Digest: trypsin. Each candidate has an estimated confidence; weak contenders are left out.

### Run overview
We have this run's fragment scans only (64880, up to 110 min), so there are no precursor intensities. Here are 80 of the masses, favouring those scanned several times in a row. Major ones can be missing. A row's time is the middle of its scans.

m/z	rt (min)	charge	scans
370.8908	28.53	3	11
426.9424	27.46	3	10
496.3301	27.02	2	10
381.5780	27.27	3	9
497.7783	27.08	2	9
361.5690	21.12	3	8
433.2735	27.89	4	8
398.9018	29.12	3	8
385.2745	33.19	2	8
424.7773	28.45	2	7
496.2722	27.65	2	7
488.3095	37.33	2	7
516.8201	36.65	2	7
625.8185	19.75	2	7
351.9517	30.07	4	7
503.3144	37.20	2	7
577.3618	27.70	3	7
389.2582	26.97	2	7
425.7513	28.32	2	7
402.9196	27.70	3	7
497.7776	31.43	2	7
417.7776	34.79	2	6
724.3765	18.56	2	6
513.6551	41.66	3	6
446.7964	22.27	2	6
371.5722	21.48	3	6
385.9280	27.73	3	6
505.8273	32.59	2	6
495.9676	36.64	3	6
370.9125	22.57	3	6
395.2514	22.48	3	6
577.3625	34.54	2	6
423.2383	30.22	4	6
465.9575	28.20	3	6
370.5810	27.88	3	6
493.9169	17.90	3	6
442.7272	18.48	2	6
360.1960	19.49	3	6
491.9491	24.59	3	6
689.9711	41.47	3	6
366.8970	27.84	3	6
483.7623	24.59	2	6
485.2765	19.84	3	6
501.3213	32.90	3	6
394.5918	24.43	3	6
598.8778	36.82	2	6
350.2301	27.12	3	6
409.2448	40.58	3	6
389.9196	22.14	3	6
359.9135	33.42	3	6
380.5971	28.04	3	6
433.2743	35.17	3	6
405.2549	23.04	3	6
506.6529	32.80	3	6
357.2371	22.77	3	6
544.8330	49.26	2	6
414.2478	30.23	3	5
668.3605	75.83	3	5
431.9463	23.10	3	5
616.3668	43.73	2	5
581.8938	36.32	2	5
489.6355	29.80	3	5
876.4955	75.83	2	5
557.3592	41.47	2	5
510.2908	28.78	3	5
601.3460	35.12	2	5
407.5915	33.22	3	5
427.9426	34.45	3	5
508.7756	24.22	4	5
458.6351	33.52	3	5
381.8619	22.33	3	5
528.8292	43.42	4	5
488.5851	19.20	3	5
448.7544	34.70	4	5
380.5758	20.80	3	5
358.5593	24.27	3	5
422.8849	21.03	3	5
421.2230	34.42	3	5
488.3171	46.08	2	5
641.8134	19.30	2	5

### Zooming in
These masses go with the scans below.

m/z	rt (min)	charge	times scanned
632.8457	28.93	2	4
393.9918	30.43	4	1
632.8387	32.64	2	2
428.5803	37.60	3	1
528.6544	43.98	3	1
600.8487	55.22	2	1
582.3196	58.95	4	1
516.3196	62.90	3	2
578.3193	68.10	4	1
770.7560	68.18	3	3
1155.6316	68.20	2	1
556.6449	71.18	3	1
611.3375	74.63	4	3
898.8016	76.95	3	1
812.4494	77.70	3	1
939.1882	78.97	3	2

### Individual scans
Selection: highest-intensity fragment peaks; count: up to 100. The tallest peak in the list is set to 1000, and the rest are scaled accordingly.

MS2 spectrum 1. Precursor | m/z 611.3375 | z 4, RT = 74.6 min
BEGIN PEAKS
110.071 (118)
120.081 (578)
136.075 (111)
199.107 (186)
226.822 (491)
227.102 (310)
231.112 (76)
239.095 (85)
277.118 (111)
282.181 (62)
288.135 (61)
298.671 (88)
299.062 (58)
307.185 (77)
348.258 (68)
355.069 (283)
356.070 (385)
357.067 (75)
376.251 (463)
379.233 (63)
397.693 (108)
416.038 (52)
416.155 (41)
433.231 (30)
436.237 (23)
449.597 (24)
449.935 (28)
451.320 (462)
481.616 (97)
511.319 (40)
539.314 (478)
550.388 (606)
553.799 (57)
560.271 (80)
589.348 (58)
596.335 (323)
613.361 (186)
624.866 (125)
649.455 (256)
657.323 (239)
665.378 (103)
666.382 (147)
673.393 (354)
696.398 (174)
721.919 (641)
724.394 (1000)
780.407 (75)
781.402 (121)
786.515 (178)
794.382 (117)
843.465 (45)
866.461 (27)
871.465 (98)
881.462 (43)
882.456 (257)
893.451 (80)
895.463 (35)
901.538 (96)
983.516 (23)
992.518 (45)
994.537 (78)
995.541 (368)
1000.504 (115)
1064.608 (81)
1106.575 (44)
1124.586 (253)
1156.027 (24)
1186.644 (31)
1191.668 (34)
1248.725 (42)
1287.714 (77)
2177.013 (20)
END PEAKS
Annotated peaks: 451.320 y(1); 550.388 y(2); 649.455 y(3); 786.515 y(4); 901.538 y(5); 1064.608 y(6); 589.348 y(7)(2+); 1248.725 y(8); 624.866 y(8)(2+); 673.393 y(9)(2+); 721.919 y(10)(2+); 481.616 y(10)(3+); 376.251 b(1); 539.314 b(2); 596.335 b(3); 724.394 b(4); 871.465 b(5); 1000.504 b(6); 348.258 a(1); 511.319 a(2); 696.398 a(4); 843.465 a(5); 199.107 internal-EP-CO; 227.102 internal-EP; 277.118 internal-FE; 282.181 internal-PAL; 379.233 internal-PPAL; 416.155 internal-YDH; 560.271 internal-PALYD; 657.323 internal-PPALYD; 110.071 imm. H; 120.081 imm. F; 136.075 imm. Y
Rank 1: (tmtpro)-AYGQFEPPALYDHVVK(tmtpro)
Estimated probability: 0.99

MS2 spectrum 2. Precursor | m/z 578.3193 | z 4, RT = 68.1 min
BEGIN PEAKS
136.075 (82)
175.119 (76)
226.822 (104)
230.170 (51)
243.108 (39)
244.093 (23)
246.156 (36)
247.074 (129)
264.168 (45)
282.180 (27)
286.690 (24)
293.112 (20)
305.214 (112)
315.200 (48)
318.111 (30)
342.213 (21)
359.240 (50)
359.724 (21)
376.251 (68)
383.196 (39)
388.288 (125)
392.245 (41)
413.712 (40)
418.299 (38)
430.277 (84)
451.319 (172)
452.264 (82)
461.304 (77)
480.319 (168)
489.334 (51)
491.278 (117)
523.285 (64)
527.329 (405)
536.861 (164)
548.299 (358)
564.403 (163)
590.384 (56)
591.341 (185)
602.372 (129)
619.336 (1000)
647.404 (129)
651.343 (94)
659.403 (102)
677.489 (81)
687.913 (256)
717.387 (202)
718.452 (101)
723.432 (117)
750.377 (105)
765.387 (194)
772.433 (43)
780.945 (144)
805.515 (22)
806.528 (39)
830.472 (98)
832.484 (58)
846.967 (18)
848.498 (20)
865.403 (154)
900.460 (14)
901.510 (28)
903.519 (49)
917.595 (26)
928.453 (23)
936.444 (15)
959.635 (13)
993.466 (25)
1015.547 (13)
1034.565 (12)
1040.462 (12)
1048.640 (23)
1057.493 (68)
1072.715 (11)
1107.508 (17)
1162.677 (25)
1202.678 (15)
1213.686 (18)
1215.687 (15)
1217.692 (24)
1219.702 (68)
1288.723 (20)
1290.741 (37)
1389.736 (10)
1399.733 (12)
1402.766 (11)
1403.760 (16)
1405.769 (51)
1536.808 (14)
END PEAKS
Annotated peaks: 175.119 y(1); 246.156 y(2); 359.240 y(3); 430.277 y(4); 527.329 y(5); 264.168 y(5)(2+); 959.635 y(6); 480.319 y(6)(2+); 1072.715 y(7); 536.861 y(7)(2+); 659.403 y(9)(2+); 687.913 y(10)(2+); 723.432 y(11)(2+); 780.945 y(12)(2+); 376.251 b(1); 491.278 b(2); 548.299 b(3); 619.336 b(4); 750.377 b(5); 865.403 b(6); 936.444 b(7); 993.466 b(8); 1107.508 b(9); 342.213 y(3)-NH3; 772.433 y(12)-NH3(2+); 591.341 a(4); 243.108 internal-AGN; 244.093 internal-DGA; 247.074 internal-MD; 282.180 internal-PAL; 318.111 internal-AMD; 305.214 cleaved tag
Rank 1: (tmtpro)-ADGAMDAGNMLK(tmtpro)PALAR
Estimated probability: 0.99
Probably mixed in: (tmtpro)-LATGANALDTAAAIR (3+), giving 489.334 b(2); 590.384 b(3); 647.404 b(4); 717.387 y(7); 830.472 y(8); 832.484 b(6); 901.510 y(9); 903.519 b(7); 1015.547 y(10)

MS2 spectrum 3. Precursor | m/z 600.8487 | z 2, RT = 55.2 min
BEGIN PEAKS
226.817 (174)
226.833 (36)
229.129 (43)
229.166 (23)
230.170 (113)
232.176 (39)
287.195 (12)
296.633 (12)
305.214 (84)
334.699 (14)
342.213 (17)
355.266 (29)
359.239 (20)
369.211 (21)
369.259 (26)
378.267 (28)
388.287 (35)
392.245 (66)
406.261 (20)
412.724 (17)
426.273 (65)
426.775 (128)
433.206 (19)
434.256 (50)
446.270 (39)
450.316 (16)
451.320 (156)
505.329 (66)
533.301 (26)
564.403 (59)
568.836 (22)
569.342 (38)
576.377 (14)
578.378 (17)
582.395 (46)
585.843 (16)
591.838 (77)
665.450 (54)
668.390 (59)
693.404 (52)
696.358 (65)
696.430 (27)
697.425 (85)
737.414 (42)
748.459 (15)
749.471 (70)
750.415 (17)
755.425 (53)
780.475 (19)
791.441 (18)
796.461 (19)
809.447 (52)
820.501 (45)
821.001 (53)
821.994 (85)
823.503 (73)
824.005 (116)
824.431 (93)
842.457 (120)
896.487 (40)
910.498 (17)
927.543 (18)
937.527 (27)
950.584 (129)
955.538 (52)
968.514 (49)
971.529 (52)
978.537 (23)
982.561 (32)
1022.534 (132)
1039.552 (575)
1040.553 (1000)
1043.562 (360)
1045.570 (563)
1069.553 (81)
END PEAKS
Annotated peaks: 359.239 y(3); 446.270 y(4); 533.301 y(5); 696.358 y(6); 809.447 y(7); 392.245 b(1); 505.329 b(2); 668.390 b(3); 755.425 b(4); 842.457 b(5); 955.538 b(6); 229.129 y(2)-NH3; 342.213 y(3)-NH3; 791.441 y(7)-H2O; 737.414 b(4)-H2O; 937.527 b(6)-H2O; 927.543 a(6); 591.838 parent-H2O(2+); 305.214 cleaved tag
Rank 1: (tmtpro)-SIYSSLAR
Estimated probability: 0.99

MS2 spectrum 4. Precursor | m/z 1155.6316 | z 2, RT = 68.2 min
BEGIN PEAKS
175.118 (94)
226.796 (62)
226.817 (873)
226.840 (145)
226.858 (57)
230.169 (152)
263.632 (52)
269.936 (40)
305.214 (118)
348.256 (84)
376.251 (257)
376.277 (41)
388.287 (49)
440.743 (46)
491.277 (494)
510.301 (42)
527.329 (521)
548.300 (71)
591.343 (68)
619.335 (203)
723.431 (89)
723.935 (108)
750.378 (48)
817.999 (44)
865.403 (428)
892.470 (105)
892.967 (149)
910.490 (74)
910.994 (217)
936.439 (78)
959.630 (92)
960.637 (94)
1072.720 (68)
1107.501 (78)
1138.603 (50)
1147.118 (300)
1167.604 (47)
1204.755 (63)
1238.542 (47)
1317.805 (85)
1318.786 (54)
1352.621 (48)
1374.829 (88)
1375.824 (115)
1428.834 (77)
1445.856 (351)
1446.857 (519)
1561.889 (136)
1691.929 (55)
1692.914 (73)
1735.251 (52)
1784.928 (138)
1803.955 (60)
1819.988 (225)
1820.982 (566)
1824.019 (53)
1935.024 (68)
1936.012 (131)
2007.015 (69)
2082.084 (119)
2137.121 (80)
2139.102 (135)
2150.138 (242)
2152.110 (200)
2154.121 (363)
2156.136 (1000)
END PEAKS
The same neutral mass as scan 2, in a different charge state and at about the same time. Shared peaks include scan 2's b(6), b(7), b(9), y(1), y(5), y(6), y(7) and y(11)(2+).
Annotated peaks: 175.118 y(1); 527.329 y(5); 959.630 y(6); 1072.720 y(7); 1317.805 y(9); 1374.829 y(10); 1445.856 y(11); 723.431 y(11)(2+); 1691.929 y(13); 1819.988 y(15); 910.490 y(15)(2+); 1935.024 y(16); 376.251 b(1); 491.277 b(2); 548.300 b(3); 619.335 b(4); 750.378 b(5); 865.403 b(6); 936.439 b(7); 1107.501 b(9); 1238.542 b(10); 892.470 b(12)(2+); 510.301 y(5)-NH3; 1428.834 y(11)-NH3; 348.256 a(1); 591.343 a(4); 1147.118 parent-NH3(2+); 305.214 cleaved tag; 723.935 y(11)(2+) 13C; 892.967 b(12)(2+) 13C; 960.637 y(6) 13C; 1375.824 y(10) 13C; 1446.857 y(11) 13C; 1936.012 y(16) 13C
Rank 1: (tmtpro)-ADGAMDAGNMLK(tmtpro)PALAR
Estimated probability: 0.99

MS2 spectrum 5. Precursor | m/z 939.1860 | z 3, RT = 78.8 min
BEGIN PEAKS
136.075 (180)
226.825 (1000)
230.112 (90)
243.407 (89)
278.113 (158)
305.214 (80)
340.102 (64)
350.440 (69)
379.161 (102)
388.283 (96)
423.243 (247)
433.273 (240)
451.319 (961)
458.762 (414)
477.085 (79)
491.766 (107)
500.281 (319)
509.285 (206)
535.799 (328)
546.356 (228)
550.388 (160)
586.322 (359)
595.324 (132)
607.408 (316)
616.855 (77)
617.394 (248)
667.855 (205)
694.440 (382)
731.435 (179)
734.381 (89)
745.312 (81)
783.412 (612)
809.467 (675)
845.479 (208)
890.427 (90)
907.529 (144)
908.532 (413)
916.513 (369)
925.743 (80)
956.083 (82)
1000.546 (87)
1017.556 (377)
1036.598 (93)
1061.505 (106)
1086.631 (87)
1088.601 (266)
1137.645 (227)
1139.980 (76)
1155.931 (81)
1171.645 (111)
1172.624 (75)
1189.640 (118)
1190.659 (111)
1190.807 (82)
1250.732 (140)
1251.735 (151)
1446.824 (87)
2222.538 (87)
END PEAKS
Annotated peaks: 451.319 y(1); 550.388 y(2); 607.408 y(3); 694.440 y(4); 809.467 y(5); 908.532 y(6); 1036.598 y(7); 1137.645 y(8); 1250.732 y(9); 433.273 b(1); 546.356 b(2); 617.394 b(3); 731.435 b(4); 845.479 b(5); 916.513 b(6); 1017.556 b(7); 1088.601 b(8); 1189.640 b(9); 616.855 y(9)-H2O(2+); 1446.824 y(11)-NH3; 1000.546 b(7)-NH3; 1171.645 b(9)-H2O; 1172.624 b(9)-NH3; 230.112 internal-TQ; 278.113 internal-YN; 379.161 internal-TYN; 136.075 imm. Y; 305.214 cleaved tag; 1251.735 y(9) 13C
Rank 1: (tmtpro)-QIANNATATYNVLTQVDSGVK(tmtpro)
Estimated probability: 0.99

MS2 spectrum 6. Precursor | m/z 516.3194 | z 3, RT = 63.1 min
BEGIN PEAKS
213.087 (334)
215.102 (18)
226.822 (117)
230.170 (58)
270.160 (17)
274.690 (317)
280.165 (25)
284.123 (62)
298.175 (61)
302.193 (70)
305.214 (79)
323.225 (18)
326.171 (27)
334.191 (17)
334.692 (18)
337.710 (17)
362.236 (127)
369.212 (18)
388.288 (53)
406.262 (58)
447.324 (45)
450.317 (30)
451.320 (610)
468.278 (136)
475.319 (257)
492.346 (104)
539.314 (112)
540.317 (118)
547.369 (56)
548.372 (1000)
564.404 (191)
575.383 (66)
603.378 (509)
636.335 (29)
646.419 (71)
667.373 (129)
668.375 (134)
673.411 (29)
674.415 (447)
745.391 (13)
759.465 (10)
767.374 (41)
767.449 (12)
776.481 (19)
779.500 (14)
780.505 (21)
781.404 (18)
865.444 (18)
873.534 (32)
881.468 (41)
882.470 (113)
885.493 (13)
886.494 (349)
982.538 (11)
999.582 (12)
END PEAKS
Annotated peaks: 451.320 y(1); 548.372 y(2); 274.690 y(2)(2+); 776.481 y(4); 873.534 y(5); 362.236 b(1); 475.319 b(2); 603.378 b(3); 674.415 b(4); 886.494 b(6); 999.582 b(7); 447.324 a(2); 575.383 a(3); 646.419 a(4); 213.087 internal-PD; 284.123 internal-APD; 326.171 internal-PDI; 305.214 cleaved tag
Rank 1: (tmtpro)-GLQAPDIPK(tmtpro)
Estimated probability: 0.99

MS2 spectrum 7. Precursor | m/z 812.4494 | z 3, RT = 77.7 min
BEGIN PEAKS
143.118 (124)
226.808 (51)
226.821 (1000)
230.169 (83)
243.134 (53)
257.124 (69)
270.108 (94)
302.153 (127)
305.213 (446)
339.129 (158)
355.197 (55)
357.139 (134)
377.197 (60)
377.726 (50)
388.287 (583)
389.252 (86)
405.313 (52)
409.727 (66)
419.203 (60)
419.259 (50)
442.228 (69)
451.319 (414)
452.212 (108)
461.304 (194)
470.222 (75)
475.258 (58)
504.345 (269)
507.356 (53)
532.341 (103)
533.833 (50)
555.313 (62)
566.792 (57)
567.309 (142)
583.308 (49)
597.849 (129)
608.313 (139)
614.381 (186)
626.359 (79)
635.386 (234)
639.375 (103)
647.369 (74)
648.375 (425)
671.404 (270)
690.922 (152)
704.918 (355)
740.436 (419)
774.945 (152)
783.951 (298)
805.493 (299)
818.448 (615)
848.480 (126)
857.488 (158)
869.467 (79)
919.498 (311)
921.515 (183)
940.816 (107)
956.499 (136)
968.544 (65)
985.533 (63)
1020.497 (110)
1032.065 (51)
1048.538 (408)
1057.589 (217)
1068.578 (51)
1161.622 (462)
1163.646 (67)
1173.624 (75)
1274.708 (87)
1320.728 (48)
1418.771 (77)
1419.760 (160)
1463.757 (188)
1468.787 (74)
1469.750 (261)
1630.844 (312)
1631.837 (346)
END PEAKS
Annotated peaks: none
Rank 1: unknown

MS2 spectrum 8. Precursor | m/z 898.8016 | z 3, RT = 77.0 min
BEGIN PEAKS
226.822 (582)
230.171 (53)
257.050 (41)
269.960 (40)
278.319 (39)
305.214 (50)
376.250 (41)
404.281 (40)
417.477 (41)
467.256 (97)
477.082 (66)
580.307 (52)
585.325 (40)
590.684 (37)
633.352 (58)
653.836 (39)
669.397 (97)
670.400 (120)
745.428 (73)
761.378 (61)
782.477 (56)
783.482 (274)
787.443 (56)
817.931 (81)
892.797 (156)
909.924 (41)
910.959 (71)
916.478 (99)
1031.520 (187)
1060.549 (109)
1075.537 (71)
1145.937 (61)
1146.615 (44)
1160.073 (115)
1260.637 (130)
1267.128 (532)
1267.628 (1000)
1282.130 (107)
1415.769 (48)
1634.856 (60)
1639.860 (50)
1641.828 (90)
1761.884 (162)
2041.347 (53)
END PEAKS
Annotated peaks: 787.443 y(8); 1060.549 y(10); 1761.884 y(16); 1031.520 y(19)(2+); 1160.073 y(21)(2+); 376.250 b(1); 633.352 b(3); 467.256 b(6)(2+); 580.307 b(8)(2+); 653.836 b(9)(2+); 761.378 b(11)(2+); 1634.856 b(12); 817.931 b(12)(2+); 910.959 b(13)(2+); 1075.537 b(17)(2+); 1260.637 b(21)(2+); 585.325 y(6)-NH3; 916.478 b(6)-NH3; 892.797 parent-H2O(3+); 305.214 cleaved tag
Rank 1: (tmtpro)-AQESGRPEFQSLWSGQGLGSLR
Estimated probability: 0.99

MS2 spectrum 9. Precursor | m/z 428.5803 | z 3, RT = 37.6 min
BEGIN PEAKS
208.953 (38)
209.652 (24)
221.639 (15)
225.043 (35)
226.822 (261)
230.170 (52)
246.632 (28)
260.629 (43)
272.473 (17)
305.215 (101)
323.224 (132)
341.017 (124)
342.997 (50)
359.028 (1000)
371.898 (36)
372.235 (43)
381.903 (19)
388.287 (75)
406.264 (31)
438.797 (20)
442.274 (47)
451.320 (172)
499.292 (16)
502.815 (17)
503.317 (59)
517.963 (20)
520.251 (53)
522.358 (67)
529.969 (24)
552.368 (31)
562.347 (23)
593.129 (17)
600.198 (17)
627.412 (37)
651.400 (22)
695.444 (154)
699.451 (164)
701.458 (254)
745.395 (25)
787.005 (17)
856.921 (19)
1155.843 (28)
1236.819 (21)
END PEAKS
Annotated peaks: none
Rank 1: unidentified

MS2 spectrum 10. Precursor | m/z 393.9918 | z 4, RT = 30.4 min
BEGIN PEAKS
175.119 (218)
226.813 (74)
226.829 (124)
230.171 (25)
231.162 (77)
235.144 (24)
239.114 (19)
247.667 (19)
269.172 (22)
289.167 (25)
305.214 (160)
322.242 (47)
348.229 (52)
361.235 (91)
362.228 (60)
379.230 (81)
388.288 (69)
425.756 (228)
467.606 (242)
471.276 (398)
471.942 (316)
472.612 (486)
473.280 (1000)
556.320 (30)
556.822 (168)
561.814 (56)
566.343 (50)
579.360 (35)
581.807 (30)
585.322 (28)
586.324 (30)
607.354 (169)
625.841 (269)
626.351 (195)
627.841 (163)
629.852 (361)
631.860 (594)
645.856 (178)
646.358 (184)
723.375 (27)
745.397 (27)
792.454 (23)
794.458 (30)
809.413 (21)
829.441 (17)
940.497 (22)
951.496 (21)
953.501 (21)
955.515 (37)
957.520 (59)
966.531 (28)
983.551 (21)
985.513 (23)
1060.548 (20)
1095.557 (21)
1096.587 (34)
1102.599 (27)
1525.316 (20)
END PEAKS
Annotated peaks: 175.119 y(1); 361.235 y(3)(2+); 425.756 y(4)(2+); 556.822 y(6)(2+); 231.162 b(1)(2+); 362.228 b(3)(2+); 966.531 b(5); 607.354 b(2)-NH3; 305.214 cleaved tag
Rank 1: (tmtpro)-RYVENK(tmtpro)R
Estimated probability: 0.98

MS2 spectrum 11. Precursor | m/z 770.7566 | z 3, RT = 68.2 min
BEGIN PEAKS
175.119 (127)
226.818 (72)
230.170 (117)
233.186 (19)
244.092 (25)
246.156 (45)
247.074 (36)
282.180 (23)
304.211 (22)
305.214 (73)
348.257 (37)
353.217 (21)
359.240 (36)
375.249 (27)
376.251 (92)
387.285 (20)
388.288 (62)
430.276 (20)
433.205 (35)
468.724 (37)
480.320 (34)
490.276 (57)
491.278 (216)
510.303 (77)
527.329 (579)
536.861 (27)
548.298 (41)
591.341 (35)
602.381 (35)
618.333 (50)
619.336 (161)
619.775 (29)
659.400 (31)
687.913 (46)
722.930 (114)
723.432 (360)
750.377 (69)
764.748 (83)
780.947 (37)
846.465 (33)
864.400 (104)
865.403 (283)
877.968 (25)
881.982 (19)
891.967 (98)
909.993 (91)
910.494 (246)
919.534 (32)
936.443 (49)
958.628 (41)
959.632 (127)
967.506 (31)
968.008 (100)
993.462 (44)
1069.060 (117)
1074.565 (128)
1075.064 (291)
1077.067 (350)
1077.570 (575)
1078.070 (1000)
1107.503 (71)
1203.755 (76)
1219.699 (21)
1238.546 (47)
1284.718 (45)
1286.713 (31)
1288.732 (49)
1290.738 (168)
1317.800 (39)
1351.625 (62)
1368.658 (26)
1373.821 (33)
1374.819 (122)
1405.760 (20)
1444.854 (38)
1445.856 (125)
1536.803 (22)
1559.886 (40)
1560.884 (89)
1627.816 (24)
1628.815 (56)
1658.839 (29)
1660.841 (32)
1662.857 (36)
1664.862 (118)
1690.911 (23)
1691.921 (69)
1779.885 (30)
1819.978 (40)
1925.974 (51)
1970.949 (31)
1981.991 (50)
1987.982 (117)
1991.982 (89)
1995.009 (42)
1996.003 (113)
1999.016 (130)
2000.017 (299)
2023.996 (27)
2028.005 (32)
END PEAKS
The same neutral mass as scan 2, in a different charge state and at about the same time. The peaks in common include that scan's y(5), y(6), y(6)(2+), y(7)(2+), y(9)(2+), y(10)(2+), y(11)(2+) and y(12)(2+).
Annotated peaks: 175.119 y(1); 246.156 y(2); 359.240 y(3); 430.276 y(4); 527.329 y(5); 959.632 y(6); 480.320 y(6)(2+); 536.861 y(7)(2+); 1203.755 y(8); 602.381 y(8)(2+); 1317.800 y(9); 659.400 y(9)(2+); 1374.819 y(10); 687.913 y(10)(2+); 1445.856 y(11); 723.432 y(11)(2+); 1560.884 y(12); 780.947 y(12)(2+); 1691.921 y(13); 846.465 y(13)(2+); 881.982 y(14)(2+); 1819.978 y(15); 910.494 y(15)(2+); 968.008 y(16)(2+); 376.251 b(1); 491.278 b(2); 548.298 b(3); 619.336 b(4); 750.377 b(5); 865.403 b(6); 936.443 b(7); 993.462 b(8); 1107.503 b(9); 1238.546 b(10); 1351.625 b(11); 510.303 y(5)-NH3; 967.506 b(14)-H2O(2+); 348.257 a(1); 591.341 a(4); 764.748 parent-H2O(3+); 244.092 internal-DGA; 247.074 internal-MD; 282.180 internal-PAL; 353.217 internal-PALA; 305.214 cleaved tag
Rank 1: (tmtpro)-ADGAMDAGNMLK(tmtpro)PALAR
Estimated probability: 0.99

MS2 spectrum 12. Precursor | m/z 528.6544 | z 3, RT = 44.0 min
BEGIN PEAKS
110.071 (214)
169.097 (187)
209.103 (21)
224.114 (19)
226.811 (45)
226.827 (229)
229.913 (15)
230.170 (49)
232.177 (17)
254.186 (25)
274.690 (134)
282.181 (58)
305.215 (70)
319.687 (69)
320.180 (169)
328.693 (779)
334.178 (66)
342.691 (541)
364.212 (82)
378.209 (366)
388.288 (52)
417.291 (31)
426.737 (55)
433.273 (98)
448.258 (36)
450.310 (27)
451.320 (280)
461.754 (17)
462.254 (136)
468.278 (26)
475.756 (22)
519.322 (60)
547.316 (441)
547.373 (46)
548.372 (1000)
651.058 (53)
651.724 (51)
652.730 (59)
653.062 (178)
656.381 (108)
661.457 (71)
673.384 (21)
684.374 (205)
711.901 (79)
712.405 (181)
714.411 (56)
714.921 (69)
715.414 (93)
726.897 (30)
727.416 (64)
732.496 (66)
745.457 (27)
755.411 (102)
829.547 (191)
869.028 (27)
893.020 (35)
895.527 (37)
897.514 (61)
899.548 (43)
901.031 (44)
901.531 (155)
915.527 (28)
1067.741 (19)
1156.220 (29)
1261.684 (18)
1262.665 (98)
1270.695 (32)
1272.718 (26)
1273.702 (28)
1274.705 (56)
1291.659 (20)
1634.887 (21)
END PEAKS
Annotated peaks: 451.320 y(1); 548.372 y(2); 274.690 y(2)(2+); 661.457 y(3); 732.496 y(4); 829.547 y(5); 519.322 y(7)(2+); 433.273 b(1); 547.316 b(2); 684.374 b(3); 342.691 b(3)(2+); 755.411 b(4); 378.209 b(4)(2+); 426.737 b(5)(2+); 462.254 b(6)(2+); 334.178 b(3)-NH3(2+); 656.381 a(3); 727.416 a(4); 169.097 internal-AP; 209.103 internal-HA; 282.181 internal-PAL; 110.071 imm. H; 305.215 cleaved tag
Rank 1: (tmtpro)-QNHAPALPK(tmtpro)
Estimated probability: 0.99

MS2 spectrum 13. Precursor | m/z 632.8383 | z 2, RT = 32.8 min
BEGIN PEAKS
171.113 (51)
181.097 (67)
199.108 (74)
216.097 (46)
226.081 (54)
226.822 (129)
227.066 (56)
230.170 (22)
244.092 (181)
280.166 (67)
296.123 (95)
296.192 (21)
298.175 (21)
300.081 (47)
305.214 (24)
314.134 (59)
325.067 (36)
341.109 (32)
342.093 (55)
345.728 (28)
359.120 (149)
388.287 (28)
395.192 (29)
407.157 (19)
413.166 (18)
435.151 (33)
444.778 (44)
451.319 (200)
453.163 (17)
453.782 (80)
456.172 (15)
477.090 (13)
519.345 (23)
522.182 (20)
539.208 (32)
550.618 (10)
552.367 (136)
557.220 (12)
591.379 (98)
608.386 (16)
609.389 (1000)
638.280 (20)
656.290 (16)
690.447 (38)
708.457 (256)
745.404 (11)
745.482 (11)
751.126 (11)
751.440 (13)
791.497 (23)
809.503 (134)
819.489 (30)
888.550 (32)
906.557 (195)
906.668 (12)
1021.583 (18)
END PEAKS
Annotated peaks: 451.319 y(1); 552.367 y(2); 609.389 y(3); 708.457 y(4); 809.503 y(5); 906.557 y(6); 453.782 y(6)(2+); 1021.583 y(7); 244.092 b(2); 359.120 b(3); 456.172 b(4); 557.220 b(5); 656.290 b(6); 591.379 y(3)-H2O; 690.447 y(4)-H2O; 345.728 y(4)-H2O(2+); 791.497 y(5)-H2O; 888.550 y(6)-H2O; 444.778 y(6)-H2O(2+); 226.081 b(2)-H2O; 227.066 b(2)-NH3; 341.109 b(3)-H2O; 342.093 b(3)-NH3; 539.208 b(5)-H2O; 638.280 b(6)-H2O; 216.097 a(2); 171.113 internal-PT-CO; 181.097 internal-PT-H2O; 199.108 internal-PT; 280.166 internal-PTV-H2O; 296.123 internal-DPT-H2O; 298.175 internal-PTV; 314.134 internal-DPT; 305.214 cleaved tag
Rank 1: NEDPTVGTK(tmtpro)
Estimated probability: 0.99

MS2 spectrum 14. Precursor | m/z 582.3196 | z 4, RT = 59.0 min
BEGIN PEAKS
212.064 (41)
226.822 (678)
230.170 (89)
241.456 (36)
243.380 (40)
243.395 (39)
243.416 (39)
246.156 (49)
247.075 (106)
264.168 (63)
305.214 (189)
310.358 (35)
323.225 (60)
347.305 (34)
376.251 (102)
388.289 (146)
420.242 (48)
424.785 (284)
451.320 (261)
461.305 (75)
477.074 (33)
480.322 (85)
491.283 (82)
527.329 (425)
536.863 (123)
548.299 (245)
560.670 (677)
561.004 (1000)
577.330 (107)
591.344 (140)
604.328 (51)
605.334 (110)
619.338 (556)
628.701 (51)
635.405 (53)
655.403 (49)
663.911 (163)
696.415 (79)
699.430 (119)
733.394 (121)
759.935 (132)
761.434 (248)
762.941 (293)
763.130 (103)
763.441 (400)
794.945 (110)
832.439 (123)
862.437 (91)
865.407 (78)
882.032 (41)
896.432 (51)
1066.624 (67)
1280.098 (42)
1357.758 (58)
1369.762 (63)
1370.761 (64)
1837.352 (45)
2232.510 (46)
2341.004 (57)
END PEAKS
Against scan 4, the neutral mass is about 16.00 Da heavier. Recurring here: that scan's b(1), b(2), b(3), b(4), b(6) and y(5).
Annotated peaks: 246.156 y(2); 527.329 y(5); 264.168 y(5)(2+); 480.322 y(6)(2+); 536.863 y(7)(2+); 376.251 b(1); 491.283 b(2); 548.299 b(3); 619.338 b(4); 865.407 b(6); 591.344 a(4); 305.214 cleaved tag
Rank 1: (tmtpro)-ADGAMDAGNM(ox)LK(tmtpro)PALAR
Estimated probability: 0.95

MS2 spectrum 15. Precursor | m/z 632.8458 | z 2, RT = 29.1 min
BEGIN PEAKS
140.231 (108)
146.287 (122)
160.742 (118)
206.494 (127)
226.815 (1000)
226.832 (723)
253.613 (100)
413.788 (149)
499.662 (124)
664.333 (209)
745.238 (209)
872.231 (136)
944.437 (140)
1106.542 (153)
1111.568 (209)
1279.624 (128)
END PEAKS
Annotated peaks: none
Rank 1: no reliable match

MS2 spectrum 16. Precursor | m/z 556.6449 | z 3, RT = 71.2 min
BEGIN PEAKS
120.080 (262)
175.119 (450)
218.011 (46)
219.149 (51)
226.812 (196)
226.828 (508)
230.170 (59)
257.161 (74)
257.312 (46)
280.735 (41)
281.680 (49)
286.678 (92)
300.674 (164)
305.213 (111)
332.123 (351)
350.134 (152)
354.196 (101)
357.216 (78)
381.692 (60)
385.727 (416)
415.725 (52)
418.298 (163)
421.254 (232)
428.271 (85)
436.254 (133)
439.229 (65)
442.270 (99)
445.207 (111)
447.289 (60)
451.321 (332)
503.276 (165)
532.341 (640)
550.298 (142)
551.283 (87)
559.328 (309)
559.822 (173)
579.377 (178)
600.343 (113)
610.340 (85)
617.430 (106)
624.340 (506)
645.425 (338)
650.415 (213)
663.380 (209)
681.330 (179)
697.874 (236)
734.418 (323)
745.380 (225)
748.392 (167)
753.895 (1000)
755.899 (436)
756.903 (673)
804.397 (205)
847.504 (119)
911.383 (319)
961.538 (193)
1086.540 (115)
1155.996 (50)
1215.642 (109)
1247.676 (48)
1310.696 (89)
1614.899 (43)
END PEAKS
Annotated peaks: 175.119 y(1); 421.254 y(3); 550.298 y(4); 663.380 y(5); 734.418 y(6); 847.504 y(7); 961.538 y(8); 559.328 y(9)(2+); 436.254 b(1); 551.283 b(2); 354.196 b(3)(2+); 503.276 b(6)(2+); 559.822 b(7)(2+); 1247.676 b(8); 624.340 b(8)(2+); 697.874 b(9)(2+); 257.161 y(2)-NH3; 1215.642 y(10)-NH3; 804.397 b(4)-NH3; 120.080 imm. F; 305.213 cleaved tag
Rank 1: (tmtpro)-MDRNLALEFVR
Estimated probability: 0.99

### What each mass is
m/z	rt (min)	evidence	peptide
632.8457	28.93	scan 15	not assigned
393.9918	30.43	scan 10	(tmtpro)-RYVENK(tmtpro)R
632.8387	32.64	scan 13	NEDPTVGTK(tmtpro)
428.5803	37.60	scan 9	not assigned
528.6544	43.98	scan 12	(tmtpro)-QNHAPALPK(tmtpro)
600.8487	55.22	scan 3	(tmtpro)-SIYSSLAR
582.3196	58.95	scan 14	(tmtpro)-ADGAMDAGNM(ox)LK(tmtpro)PALAR
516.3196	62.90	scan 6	(tmtpro)-GLQAPDIPK(tmtpro)
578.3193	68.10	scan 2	(tmtpro)-ADGAMDAGNMLK(tmtpro)PALAR
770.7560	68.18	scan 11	(tmtpro)-ADGAMDAGNMLK(tmtpro)PALAR
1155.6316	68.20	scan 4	(tmtpro)-ADGAMDAGNMLK(tmtpro)PALAR
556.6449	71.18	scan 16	(tmtpro)-MDRNLALEFVR
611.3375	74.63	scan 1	(tmtpro)-AYGQFEPPALYDHVVK(tmtpro)
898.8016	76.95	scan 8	(tmtpro)-AQESGRPEFQSLWSGQGLGSLR
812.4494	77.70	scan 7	not assigned
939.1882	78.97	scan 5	(tmtpro)-QIANNATATYNVLTQVDSGVK(tmtpro)